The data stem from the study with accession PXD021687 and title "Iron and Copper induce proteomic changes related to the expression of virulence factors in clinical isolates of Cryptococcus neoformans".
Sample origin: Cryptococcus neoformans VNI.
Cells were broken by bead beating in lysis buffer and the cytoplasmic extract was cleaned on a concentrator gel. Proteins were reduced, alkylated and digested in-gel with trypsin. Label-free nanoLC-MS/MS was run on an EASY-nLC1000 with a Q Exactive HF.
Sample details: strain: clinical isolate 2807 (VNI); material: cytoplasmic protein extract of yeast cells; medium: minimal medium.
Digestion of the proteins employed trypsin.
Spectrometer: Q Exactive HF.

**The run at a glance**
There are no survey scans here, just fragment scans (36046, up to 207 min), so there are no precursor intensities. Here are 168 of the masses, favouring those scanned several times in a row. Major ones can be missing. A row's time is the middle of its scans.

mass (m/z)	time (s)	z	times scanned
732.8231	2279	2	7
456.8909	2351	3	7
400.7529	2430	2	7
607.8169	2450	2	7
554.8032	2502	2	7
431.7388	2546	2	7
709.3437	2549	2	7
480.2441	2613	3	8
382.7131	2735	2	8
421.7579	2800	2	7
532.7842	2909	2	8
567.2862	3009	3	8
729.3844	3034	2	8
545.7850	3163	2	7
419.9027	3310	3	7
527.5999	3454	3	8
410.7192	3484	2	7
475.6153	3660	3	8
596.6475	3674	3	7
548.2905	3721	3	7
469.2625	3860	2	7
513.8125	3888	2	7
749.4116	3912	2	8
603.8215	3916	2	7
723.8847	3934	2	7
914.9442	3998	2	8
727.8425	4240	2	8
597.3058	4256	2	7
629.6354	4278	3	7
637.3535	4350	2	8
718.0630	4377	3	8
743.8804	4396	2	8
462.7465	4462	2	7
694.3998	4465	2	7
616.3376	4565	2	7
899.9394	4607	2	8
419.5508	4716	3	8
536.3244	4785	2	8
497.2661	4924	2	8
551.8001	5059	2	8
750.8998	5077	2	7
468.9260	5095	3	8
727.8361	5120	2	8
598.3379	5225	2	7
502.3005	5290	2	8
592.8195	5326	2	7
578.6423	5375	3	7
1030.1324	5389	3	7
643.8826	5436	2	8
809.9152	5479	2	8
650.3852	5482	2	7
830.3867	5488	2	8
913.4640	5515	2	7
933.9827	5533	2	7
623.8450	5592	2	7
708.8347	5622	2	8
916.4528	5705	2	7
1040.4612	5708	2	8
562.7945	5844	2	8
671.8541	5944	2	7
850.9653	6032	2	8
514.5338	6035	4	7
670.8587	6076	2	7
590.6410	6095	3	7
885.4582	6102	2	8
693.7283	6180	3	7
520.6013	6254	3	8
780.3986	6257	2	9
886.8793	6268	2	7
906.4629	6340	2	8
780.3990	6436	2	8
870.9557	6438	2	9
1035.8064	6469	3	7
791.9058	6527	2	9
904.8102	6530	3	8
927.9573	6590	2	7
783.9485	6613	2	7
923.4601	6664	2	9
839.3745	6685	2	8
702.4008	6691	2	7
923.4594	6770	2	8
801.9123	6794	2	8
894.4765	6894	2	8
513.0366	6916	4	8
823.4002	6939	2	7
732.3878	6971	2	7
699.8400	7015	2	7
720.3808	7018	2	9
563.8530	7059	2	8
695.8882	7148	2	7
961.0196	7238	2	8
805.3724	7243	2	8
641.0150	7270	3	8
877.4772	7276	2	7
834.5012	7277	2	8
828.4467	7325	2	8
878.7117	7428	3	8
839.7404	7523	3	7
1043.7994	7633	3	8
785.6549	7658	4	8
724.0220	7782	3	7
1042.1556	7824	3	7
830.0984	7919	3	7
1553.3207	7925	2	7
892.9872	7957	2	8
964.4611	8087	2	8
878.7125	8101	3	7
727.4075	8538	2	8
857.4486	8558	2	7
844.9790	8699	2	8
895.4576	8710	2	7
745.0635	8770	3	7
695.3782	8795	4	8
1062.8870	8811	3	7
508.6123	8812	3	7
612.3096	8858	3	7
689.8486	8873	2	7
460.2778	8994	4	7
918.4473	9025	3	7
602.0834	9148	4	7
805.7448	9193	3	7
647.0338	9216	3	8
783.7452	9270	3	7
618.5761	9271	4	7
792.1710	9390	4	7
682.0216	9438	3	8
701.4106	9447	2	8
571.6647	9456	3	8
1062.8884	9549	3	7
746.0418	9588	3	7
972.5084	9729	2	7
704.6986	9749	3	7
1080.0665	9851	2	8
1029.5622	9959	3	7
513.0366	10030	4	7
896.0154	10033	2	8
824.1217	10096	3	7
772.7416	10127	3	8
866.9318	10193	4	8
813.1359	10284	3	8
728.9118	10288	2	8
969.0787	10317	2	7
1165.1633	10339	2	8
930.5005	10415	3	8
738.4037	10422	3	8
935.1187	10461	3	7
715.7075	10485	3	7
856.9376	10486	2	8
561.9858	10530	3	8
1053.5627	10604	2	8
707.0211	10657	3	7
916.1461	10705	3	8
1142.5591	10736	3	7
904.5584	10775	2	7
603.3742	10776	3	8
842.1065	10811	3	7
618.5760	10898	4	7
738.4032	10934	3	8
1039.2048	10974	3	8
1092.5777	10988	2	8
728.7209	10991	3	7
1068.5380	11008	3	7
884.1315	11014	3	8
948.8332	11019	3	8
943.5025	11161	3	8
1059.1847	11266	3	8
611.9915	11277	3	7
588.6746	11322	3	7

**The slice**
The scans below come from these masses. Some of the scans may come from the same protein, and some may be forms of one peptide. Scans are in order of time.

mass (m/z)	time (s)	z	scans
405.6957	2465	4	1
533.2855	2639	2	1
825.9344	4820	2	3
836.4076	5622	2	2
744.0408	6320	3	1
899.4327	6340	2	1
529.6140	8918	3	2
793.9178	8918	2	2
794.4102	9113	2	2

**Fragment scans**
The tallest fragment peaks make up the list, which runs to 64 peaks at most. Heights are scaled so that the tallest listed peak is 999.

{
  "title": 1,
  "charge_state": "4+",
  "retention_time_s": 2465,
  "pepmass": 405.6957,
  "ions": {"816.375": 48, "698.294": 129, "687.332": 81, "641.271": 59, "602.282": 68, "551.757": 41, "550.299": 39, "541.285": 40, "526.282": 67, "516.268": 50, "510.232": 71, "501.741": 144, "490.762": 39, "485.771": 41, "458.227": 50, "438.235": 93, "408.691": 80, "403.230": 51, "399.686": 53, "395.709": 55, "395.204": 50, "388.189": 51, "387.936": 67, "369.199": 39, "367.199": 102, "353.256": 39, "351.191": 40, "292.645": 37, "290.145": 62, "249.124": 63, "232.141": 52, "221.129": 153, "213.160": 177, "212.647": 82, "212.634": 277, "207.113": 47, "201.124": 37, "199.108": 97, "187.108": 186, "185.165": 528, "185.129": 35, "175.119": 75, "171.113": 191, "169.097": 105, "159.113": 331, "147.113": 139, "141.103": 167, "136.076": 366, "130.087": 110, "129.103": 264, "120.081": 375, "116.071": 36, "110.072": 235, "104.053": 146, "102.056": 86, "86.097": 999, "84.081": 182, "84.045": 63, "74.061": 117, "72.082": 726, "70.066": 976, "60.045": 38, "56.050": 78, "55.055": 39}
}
Peak assignments:
* 70.066 = imm(P)
* 74.061 = y1++
* 84.045 = imm(E-H2O)
* 84.081 = imm(K-NH3)
* 102.056 = imm(E)
* 110.072 = imm(H)
* 120.081 = imm(F)
* 129.103 = y1-H2O
* 130.087 = y1-NH3
* 136.076 = imm(Y)
* 141.103 = a2
* 147.113 = y1
* 169.097 = b2
* 367.199 = y3
* 387.936 = y13++++
* 388.189 = y13++++ isotope
* 438.235 = y4
* 551.757 = y9++
* 602.282 = y10++
Candidates, best first: {"APTFTHEFNHAGYK": "90%"}
Likely also present: VLSVEGNFHGR, 3+, precursor 405.55. Ions: y1 175.119, b2 213.160, y2 232.141, y3 369.199, y4 516.268, y6 687.332, y7 816.375

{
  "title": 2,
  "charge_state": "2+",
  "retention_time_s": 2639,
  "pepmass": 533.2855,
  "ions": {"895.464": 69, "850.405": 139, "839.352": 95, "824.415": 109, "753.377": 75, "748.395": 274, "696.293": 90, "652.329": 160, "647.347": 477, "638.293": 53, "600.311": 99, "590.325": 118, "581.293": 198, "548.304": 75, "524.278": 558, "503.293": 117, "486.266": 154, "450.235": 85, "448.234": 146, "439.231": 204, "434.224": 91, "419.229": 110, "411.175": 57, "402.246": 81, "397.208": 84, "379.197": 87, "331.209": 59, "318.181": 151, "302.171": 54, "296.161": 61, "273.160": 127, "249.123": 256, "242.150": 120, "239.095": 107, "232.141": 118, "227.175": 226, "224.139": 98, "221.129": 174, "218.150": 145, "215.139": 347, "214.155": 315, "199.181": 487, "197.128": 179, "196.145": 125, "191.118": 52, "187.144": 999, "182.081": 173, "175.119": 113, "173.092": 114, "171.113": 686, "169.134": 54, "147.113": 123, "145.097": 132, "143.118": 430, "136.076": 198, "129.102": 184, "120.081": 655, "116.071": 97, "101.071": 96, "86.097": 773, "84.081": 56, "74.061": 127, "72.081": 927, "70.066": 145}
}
Peak assignments:
* 72.081 = imm(V)
* 74.061 = imm(T)
* 120.081 = imm(F)
* 143.118 = a2
* 145.097 = int(TA-CO)
* 171.113 = b2
* 173.092 = int(TA)
* 175.119 = y1
* 221.129 = int(FT-CO)
* 232.141 = y2
* 249.123 = int(FT)
* 318.181 = b3
* 331.209 = y3
* 402.246 = y4
* 419.229 = b4
* 439.231 = y9-H2O++
* 448.234 = y9++
* 486.266 = y5-NH3
* 503.293 = y5
* 524.278 = prec-H2O++
* 590.325 = y6
* 647.347 = y7
* 748.395 = y8
* 895.464 = y9
Candidates, best first: {"VAFTGSTAVGR": "90%"}

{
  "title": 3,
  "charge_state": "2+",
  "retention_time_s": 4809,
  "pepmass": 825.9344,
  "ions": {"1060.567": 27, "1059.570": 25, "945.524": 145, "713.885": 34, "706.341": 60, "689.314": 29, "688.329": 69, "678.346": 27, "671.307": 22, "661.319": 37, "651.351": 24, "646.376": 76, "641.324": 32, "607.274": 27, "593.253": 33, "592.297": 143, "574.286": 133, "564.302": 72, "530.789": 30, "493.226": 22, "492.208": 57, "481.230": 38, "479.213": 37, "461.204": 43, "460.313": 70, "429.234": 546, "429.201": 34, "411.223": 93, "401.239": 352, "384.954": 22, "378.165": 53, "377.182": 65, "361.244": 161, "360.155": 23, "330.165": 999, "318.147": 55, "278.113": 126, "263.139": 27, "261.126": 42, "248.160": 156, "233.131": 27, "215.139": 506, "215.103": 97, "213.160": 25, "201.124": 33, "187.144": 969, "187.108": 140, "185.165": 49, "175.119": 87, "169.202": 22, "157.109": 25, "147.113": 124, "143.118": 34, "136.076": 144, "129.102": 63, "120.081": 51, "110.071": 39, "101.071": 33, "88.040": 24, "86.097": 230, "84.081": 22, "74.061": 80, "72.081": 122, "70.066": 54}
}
Peak assignments:
* 70.066 = imm(P)
* 72.081 = imm(V)
* 74.061 = a1
* 84.081 = imm(K-NH3)
* 86.097 = imm(L/I)
* 88.040 = imm(D)
* 129.102 = y1-H2O
* 136.076 = imm(Y)
* 147.113 = y1
* 185.165 = int(VL-CO)
* 187.108 = int(DV-CO)
* 187.144 = a2
* 213.160 = int(VL)
* 215.103 = int(DV)
* 215.139 = b2
* 248.160 = y2
* 263.139 = int(VY)
* 278.113 = int(YN)
* 330.165 = b3
* 361.244 = y3
* 377.182 = int(VYN)
* 378.165 = int(DVY)
* 401.239 = a4
* 411.223 = b4-H2O
* 429.234 = b4
* 460.313 = y4
* 492.208 = int(DVYN)
* 564.302 = a5
* 574.286 = b5-H2O
* 592.297 = b5
* 646.376 = y6
* 678.346 = a6
* 688.329 = b6-H2O
* 689.314 = b6-NH3
* 706.341 = b6
* 945.524 = y9
* 1059.570 = y10
* 1060.567 = y10 isotope
Candidates, best first: {"TIDVYNPTTGEVLTK": "99%"}

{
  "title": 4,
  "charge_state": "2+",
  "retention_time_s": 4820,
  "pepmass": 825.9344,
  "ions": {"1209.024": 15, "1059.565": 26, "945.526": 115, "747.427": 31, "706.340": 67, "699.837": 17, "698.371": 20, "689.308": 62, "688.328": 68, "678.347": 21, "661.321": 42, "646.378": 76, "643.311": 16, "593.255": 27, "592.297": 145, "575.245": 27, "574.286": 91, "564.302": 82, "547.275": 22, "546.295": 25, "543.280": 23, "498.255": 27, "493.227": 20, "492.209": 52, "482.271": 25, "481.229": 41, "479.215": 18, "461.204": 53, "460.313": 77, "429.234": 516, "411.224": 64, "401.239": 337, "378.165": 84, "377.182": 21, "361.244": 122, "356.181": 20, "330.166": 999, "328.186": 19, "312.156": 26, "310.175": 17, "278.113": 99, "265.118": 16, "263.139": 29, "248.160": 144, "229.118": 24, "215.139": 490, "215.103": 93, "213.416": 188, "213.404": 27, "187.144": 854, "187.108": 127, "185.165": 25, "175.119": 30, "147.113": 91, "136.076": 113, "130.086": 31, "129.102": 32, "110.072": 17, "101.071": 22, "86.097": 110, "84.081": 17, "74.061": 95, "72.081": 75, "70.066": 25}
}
Same precursor as scan 3 and at about the same time. Shared peaks include scan 3's b6, y1, y2, y3, y4, y6, y9 and y10.
Peak assignments:
* 70.066 = imm(P)
* 72.081 = imm(V)
* 74.061 = a1
* 84.081 = imm(K-NH3)
* 86.097 = imm(L/I)
* 129.102 = y1-H2O
* 130.086 = y1-NH3
* 136.076 = imm(Y)
* 147.113 = y1
* 187.108 = int(DV-CO)
* 187.144 = a2
* 215.103 = int(DV)
* 215.139 = b2
* 229.118 = int(ID)
* 248.160 = y2
* 263.139 = int(VY)
* 278.113 = int(YN)
* 312.156 = b3-H2O
* 328.186 = int(IDV)
* 330.166 = b3
* 361.244 = y3
* 377.182 = int(VYN)
* 378.165 = int(DVY)
* 401.239 = a4
* 411.224 = b4-H2O
* 429.234 = b4
* 460.313 = y4
* 492.209 = int(DVYN)
* 564.302 = a5
* 574.286 = b5-H2O
* 592.297 = b5
* 646.378 = y6
* 678.347 = a6
* 688.328 = b6-H2O
* 689.308 = b6-NH3
* 706.340 = b6
* 747.427 = y7
* 945.526 = y9
* 1059.565 = y10
Candidates, best first: {"TIDVYNPTTGEVLTK": "99%"}

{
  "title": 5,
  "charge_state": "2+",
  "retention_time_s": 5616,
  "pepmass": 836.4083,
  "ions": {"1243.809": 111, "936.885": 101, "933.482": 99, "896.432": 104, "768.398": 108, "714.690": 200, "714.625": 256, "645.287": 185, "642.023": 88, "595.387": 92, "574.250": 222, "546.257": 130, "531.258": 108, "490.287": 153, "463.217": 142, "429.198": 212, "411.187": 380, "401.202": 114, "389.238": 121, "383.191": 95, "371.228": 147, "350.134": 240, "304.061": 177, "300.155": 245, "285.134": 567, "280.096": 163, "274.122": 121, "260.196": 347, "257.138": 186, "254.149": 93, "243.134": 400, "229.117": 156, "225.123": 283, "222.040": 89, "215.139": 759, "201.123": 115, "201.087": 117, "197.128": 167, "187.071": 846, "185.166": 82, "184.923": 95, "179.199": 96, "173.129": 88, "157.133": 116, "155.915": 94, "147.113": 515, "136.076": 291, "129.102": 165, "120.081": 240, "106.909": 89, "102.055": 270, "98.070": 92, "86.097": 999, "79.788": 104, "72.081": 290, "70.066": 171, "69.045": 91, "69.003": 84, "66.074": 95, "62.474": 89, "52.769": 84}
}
Peak assignments:
* 86.097 = imm(L/I)
* 102.055 = a1
* 129.102 = y1-H2O
* 136.076 = imm(Y)
* 147.113 = y1
* 187.071 = int(GE)
* 215.139 = a2
* 225.123 = b2-H2O
* 243.134 = b2
* 260.196 = y2
* 300.155 = b3
* 350.134 = int(GEY)
* 371.228 = y3-H2O
* 389.238 = y3
* 401.202 = a4
* 411.187 = b4-H2O
* 429.198 = b4
* 463.217 = int(LGEY)
* 490.287 = y4
* 574.250 = b5-H2O
* 645.287 = b6-H2O
* 896.432 = y7
Candidates, best first: {"ELGEYALENYTEIK": "99%"}

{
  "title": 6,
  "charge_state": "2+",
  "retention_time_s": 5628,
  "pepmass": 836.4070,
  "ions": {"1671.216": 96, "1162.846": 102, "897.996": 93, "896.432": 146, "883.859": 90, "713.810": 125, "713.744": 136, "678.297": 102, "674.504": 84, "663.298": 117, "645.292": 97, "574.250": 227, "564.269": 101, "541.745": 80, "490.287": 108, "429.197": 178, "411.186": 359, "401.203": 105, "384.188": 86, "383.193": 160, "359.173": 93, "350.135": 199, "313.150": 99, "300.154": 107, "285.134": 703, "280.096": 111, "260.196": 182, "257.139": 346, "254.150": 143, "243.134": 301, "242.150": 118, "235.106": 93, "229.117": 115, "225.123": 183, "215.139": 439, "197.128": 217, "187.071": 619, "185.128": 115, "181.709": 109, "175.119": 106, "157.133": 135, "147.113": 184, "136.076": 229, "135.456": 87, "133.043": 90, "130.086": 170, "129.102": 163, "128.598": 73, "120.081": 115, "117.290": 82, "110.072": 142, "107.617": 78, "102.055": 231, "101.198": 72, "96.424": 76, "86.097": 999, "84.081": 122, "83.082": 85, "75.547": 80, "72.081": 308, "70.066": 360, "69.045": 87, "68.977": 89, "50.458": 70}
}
Same precursor as scan 5 and at about the same time. The peaks in common include that scan's b2, b3, b4, y1, y2, y4 and y7.
Peak assignments:
* 84.081 = imm(K-NH3)
* 86.097 = imm(L/I)
* 102.055 = a1
* 129.102 = y1-H2O
* 130.086 = y1-NH3
* 136.076 = imm(Y)
* 147.113 = y1
* 215.139 = a2
* 225.123 = b2-H2O
* 243.134 = b2
* 260.196 = y2
* 300.154 = b3
* 350.135 = int(GEY)
* 401.203 = a4
* 411.186 = b4-H2O
* 429.197 = b4
* 490.287 = y4
* 574.250 = b5-H2O
* 645.292 = b6-H2O
* 663.298 = b6
* 896.432 = y7
Candidates, best first: {"ELGEYALENYTEIK": "99%"}

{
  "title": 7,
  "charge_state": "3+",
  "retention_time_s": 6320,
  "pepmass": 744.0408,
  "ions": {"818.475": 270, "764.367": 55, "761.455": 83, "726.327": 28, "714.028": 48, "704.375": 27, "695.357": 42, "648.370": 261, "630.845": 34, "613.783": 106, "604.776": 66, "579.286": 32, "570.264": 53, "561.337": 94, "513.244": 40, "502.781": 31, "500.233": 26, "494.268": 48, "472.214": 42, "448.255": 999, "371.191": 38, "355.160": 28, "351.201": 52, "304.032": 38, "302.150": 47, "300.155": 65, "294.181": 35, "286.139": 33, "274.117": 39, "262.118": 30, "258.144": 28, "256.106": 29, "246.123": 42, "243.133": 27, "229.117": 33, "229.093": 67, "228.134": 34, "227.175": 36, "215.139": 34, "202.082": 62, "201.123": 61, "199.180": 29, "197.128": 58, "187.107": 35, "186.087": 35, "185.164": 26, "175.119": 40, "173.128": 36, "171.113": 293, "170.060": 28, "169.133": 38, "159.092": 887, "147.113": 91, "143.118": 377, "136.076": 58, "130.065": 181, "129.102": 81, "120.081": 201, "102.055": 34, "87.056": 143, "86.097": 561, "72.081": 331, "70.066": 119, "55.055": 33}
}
Peak assignments:
* 70.066 = imm(P)
* 72.081 = imm(V)
* 86.097 = imm(L/I)
* 87.056 = imm(N)
* 102.055 = imm(E)
* 120.081 = imm(F)
* 129.102 = y1-H2O
* 143.118 = a2
* 147.113 = y1
* 159.092 = imm(W)
* 171.113 = b2
* 173.128 = int(LS-CO)
* 186.087 = int(NA)
* 201.123 = int(LS)
* 202.082 = int(NS)
* 229.093 = int(NN)
* 229.117 = int(VE)
* 246.123 = int(SW-CO)
* 256.106 = int(SW-H2O)
* 258.144 = int(GLS)
* 262.118 = int(FN)
* 274.117 = int(SW)
* 294.181 = y2
* 300.155 = b3
* 302.150 = int(PGF)
* 351.201 = y3
* 371.191 = b4
* 448.255 = y4
* 494.268 = y9-NH3++
* 502.781 = y9++
* 513.244 = b10++
* 561.337 = y5
* 570.264 = b11++
* 579.286 = b6
* 604.776 = b12-H2O++
* 613.783 = b12++
* 648.370 = y6
* 726.327 = b14-H2O++
* 761.455 = y7
* 764.367 = b8
* 818.475 = y8
Candidates, best first: {"AVEAAHNAFNNSWGLSIPGFK": "99%"}

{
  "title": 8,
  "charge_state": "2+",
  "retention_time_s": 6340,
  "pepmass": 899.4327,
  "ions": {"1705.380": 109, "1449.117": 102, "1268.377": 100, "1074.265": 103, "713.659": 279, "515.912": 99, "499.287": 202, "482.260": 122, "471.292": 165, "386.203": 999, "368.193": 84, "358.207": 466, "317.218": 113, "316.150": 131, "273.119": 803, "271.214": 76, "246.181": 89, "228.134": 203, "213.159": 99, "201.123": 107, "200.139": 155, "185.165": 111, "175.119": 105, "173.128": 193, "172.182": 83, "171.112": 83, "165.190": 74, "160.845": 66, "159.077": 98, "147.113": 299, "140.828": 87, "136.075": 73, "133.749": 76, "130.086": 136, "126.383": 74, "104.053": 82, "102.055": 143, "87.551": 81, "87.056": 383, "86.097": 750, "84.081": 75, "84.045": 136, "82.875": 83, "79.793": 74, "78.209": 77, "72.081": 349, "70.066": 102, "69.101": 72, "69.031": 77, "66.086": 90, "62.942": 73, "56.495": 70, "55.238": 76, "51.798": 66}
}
Peak assignments:
* 72.081 = imm(V)
* 84.045 = imm(E-H2O)
* 84.081 = imm(K-NH3)
* 86.097 = imm(L/I)
* 87.056 = imm(N)
* 102.055 = imm(E)
* 130.086 = y1-NH3
* 147.113 = y1
* 159.077 = b2
* 171.112 = int(AV)
* 200.139 = int(NI-CO)
* 228.134 = int(NI)
* 246.181 = y2
* 273.119 = b3
* 317.218 = y3
* 358.207 = a4
* 368.193 = b4-H2O
* 386.203 = b4
* 471.292 = a5
* 482.260 = b5-NH3
* 499.287 = b5
Candidates, best first: {"SANIIFEDADFEEAVK": "90%"}

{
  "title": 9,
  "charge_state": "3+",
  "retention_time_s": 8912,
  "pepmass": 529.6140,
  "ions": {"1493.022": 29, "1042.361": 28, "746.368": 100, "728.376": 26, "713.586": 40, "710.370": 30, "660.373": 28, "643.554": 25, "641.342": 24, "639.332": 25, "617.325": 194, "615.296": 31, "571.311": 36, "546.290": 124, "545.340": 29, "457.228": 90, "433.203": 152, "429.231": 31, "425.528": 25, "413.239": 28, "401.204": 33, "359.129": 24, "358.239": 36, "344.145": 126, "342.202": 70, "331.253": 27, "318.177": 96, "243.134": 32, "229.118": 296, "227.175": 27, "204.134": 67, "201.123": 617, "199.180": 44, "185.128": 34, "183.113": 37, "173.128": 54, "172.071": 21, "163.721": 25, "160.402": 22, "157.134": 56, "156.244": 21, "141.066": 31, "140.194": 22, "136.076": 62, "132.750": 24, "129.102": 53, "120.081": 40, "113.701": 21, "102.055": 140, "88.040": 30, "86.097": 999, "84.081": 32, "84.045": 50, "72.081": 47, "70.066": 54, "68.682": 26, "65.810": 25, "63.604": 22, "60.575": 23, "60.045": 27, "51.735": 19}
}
Peak assignments:
* 60.045 = imm(S)
* 84.045 = imm(E-H2O)
* 84.081 = imm(K-NH3)
* 86.097 = imm(L/I)
* 88.040 = a1
* 102.055 = imm(E)
* 129.102 = y1-H2O
* 157.134 = int(LA-CO)
* 172.071 = int(NG)
* 185.128 = int(LA)
* 199.180 = int(IL-CO)
* 201.123 = a2
* 204.134 = y2
* 227.175 = int(IL)
* 229.118 = b2
* 243.134 = int(LE)
* 318.177 = y3
* 342.202 = int(LDI)
* 344.145 = b3
* 401.204 = int(ASLE)
* 413.239 = int(DILA)
* 429.231 = a4
* 433.203 = y4
* 457.228 = b4
* 546.290 = y5
* 617.325 = y6
* 710.370 = b7-H2O
* 728.376 = b7
* 746.368 = y7
Candidates, best first: {"DLDILASLEALDNGK": "99%"}

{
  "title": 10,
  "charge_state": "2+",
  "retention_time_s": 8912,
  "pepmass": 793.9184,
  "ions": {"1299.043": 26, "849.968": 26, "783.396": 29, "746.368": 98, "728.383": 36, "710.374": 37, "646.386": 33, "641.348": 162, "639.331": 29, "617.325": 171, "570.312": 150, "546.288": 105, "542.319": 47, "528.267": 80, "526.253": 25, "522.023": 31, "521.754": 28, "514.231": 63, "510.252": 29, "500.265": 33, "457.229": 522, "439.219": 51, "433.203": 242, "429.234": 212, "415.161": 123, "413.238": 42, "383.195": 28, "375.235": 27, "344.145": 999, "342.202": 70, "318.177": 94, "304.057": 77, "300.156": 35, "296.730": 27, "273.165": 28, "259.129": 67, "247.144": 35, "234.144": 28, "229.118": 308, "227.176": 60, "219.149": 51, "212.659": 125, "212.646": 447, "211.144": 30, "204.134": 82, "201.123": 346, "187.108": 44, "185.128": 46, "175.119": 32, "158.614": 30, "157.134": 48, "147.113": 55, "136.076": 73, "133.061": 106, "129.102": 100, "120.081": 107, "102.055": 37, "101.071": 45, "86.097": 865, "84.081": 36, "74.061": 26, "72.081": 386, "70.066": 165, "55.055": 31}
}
Same neutral mass as scan 9, in a different charge state and at about the same time. Shared peaks include scan 9's b4, b7, y2, y3, y4, y5, y6 and y7.
Peak assignments:
* 84.081 = imm(K-NH3)
* 86.097 = imm(L/I)
* 102.055 = imm(E)
* 129.102 = y1-H2O
* 147.113 = y1
* 157.134 = int(LA-CO)
* 185.128 = int(LA)
* 187.108 = y2-NH3
* 201.123 = a2
* 204.134 = y2
* 227.176 = int(IL)
* 229.118 = b2
* 300.156 = int(ALD)
* 318.177 = y3
* 342.202 = int(LDI)
* 344.145 = b3
* 413.238 = int(DILA)
* 429.234 = a4
* 433.203 = y4
* 439.219 = b4-H2O
* 457.229 = b4
* 542.319 = a5
* 546.288 = y5
* 570.312 = b5
* 617.325 = y6
* 641.348 = b6
* 710.374 = b7-H2O
* 728.383 = b7
* 746.368 = y7
Candidates, best first: {"DLDILASLEALDNGK": "99%"}

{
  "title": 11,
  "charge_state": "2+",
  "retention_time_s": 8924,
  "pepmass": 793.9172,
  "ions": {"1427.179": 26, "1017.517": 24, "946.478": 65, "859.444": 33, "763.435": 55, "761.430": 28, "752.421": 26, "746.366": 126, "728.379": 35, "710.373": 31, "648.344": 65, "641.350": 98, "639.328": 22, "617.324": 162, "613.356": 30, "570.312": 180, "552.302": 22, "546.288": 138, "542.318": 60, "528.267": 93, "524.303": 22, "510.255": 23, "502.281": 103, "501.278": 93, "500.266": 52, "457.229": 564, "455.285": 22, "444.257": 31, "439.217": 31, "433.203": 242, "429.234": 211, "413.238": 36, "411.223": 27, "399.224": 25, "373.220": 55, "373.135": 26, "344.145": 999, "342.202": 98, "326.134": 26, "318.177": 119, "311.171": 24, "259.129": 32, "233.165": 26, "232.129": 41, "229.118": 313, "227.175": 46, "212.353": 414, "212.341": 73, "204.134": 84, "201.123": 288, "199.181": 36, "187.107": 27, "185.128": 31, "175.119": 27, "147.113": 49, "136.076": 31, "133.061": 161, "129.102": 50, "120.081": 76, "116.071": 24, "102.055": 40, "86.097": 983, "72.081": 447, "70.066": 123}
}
The same neutral mass as scan 9, at another charge and at about the same time. The peaks in common include that scan's b4, b7, y2, y3, y4, y5, y6 and y7.
Peak assignments:
* 86.097 = imm(L/I)
* 102.055 = imm(E)
* 129.102 = y1-H2O
* 147.113 = y1
* 185.128 = int(LA)
* 187.107 = y2-NH3
* 199.181 = int(IL-CO)
* 201.123 = a2
* 204.134 = y2
* 227.175 = int(IL)
* 229.118 = b2
* 318.177 = y3
* 326.134 = b3-H2O
* 342.202 = int(LDI)
* 344.145 = b3
* 413.238 = int(DILA)
* 429.234 = a4
* 433.203 = y4
* 439.217 = b4-H2O
* 455.285 = int(LDIL)
* 457.229 = b4
* 542.318 = a5
* 546.288 = y5
* 552.302 = b5-H2O
* 570.312 = b5
* 613.356 = a6
* 617.324 = y6
* 641.350 = b6
* 710.373 = b7-H2O
* 728.379 = b7
* 746.366 = y7
* 859.444 = y8
* 946.478 = y9
* 1017.517 = y10
Candidates, best first: {"DLDILASLEALDNGK": "99%"}

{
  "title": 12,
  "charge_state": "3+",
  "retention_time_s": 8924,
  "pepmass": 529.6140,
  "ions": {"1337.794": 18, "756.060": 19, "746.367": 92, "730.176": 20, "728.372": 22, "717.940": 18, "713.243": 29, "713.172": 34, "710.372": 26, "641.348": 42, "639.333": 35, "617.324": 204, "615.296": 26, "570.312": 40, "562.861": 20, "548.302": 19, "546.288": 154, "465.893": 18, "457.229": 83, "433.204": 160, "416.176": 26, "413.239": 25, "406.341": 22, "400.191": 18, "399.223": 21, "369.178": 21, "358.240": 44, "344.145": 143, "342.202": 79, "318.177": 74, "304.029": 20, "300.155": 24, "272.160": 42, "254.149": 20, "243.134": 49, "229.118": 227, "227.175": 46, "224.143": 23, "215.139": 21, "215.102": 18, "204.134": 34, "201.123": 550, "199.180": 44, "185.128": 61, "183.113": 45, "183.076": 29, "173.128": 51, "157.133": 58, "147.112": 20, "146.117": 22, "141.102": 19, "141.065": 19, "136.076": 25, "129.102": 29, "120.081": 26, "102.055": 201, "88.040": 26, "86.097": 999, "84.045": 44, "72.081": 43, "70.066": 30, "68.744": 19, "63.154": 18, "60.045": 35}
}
Same precursor as scan 9 and at about the same time. The peaks in common include scan 9's b3, b4, y2, y3, y4, y5, y6 and y7.
Peak assignments:
* 60.045 = imm(S)
* 84.045 = imm(E-H2O)
* 86.097 = imm(L/I)
* 88.040 = a1
* 102.055 = imm(E)
* 129.102 = y1-H2O
* 147.112 = y1
* 157.133 = int(LA-CO)
* 185.128 = int(LA)
* 199.180 = int(IL-CO)
* 201.123 = a2
* 204.134 = y2
* 215.139 = int(LE-CO)
* 227.175 = int(IL)
* 229.118 = b2
* 243.134 = int(LE)
* 254.149 = int(LAS-H2O)
* 272.160 = int(LAS)
* 300.155 = int(ALD)
* 318.177 = y3
* 342.202 = int(LDI)
* 344.145 = b3
* 413.239 = int(DILA)
* 416.176 = y4-NH3
* 433.204 = y4
* 457.229 = b4
* 546.288 = y5
* 570.312 = b5
* 617.324 = y6
* 641.348 = b6
* 710.372 = b7-H2O
* 746.367 = y7
Candidates, best first: {"DLDILASLEALDNGK": "99%"}

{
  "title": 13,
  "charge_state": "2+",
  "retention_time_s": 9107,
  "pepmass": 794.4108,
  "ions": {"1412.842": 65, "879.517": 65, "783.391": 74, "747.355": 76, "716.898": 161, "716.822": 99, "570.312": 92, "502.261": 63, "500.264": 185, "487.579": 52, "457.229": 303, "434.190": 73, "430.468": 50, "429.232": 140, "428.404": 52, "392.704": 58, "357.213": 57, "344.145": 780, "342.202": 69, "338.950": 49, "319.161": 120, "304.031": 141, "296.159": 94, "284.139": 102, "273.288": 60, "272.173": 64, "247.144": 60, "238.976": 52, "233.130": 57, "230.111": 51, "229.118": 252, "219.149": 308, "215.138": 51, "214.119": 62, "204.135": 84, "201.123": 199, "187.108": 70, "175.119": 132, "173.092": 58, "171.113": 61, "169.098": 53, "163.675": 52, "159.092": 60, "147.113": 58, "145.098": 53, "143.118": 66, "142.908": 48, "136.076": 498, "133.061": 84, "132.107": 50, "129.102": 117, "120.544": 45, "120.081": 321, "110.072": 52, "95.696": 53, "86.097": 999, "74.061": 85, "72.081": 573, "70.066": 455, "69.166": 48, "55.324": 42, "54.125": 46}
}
Relative to scan 10, the neutral mass is about 0.98 Da heavier. Recurring here: that scan's b2, b3, b4, b5, y1 and y2. Shifted by that mass: scan 10's y3 to 319.161, y4 to 434.190, y7 to 747.355.
Peak assignments:
* 86.097 = imm(L/I)
* 129.102 = y1-H2O
* 147.113 = y1
* 187.108 = y2-NH3
* 201.123 = a2
* 204.135 = y2
* 229.118 = b2
* 319.161 = y3
* 342.202 = int(LDI)
* 344.145 = b3
* 429.232 = a4
* 434.190 = y4
* 457.229 = b4
* 570.312 = b5
* 747.355 = y7
Candidates, best first: {"DLDILASLEALDN[Deamidated]GK": "98%"}

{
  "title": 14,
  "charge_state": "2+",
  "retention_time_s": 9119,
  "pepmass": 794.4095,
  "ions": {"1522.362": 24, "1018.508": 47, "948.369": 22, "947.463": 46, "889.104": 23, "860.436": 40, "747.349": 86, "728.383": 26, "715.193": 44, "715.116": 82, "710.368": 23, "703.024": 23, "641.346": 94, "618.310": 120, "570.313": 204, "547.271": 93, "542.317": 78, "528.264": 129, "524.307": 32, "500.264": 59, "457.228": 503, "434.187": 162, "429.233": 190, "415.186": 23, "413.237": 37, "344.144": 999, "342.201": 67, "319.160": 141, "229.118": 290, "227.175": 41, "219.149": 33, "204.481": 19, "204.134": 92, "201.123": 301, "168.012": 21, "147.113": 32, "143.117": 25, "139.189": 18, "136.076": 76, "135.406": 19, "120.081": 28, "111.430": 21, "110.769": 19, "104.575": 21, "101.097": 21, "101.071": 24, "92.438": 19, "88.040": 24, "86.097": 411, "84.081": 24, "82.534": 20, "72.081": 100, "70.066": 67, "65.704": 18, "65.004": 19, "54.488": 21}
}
Same precursor as scan 13 and at about the same time. Shared peaks include that scan's b3, b4, b5, y1, y2, y3, y4 and y7.
Peak assignments:
* 84.081 = imm(K-NH3)
* 86.097 = imm(L/I)
* 88.040 = a1
* 147.113 = y1
* 201.123 = a2
* 204.134 = y2
* 227.175 = int(IL)
* 229.118 = b2
* 319.160 = y3
* 342.201 = int(LDI)
* 344.144 = b3
* 413.237 = int(DILA)
* 429.233 = a4
* 434.187 = y4
* 457.228 = b4
* 542.317 = a5
* 547.271 = y5
* 570.313 = b5
* 618.310 = y6
* 641.346 = b6
* 710.368 = b7-H2O
* 728.383 = b7
* 747.349 = y7
* 860.436 = y8
* 947.463 = y9
* 1018.508 = y10
Candidates, best first: {"DLDILASLEALDN[Deamidated]GK": "99%"}

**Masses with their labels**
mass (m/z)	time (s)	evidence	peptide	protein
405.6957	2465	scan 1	APTFTHEFNHAGYK	Aldehyde dehydrogenase (NAD ) (J9VNW2)
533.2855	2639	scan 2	VAFTGSTAVGR	Aldehyde dehydrogenase (NAD ) (J9VNW2)
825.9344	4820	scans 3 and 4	TIDVYNPTTGEVLTK	Aldehyde dehydrogenase (NAD ) (J9VNW2)
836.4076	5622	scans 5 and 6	ELGEYALENYTEIK	Aldehyde dehydrogenase (NAD ) (J9VNW2)
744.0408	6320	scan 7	AVEAAHNAFNNSWGLSIPGFK	Aldehyde dehydrogenase (NAD ) (J9VNW2)
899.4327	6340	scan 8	SANIIFEDADFEEAVK	Aldehyde dehydrogenase (NAD ) (J9VNW2)
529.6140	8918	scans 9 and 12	DLDILASLEALDNGK	Aldehyde dehydrogenase (NAD ) (J9VNW2)
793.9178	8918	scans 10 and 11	DLDILASLEALDNGK	Aldehyde dehydrogenase (NAD ) (J9VNW2)
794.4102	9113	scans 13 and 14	DLDILASLEALDN[Deamidated]GK	Aldehyde dehydrogenase (NAD ) (J9VNW2)

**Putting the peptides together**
- Scans 1, 2, 3, 4, 5, 6, 7, 8, 9, 10, 11, 12, 13 and 14: 7 peptides of Aldehyde dehydrogenase (NAD ) (CNAG_06628, J9VNW2). These scans cover residues 2-15, 40-54, 66-86, 101-115, 244-254, 276-291 and 479-492 of its 506 residues.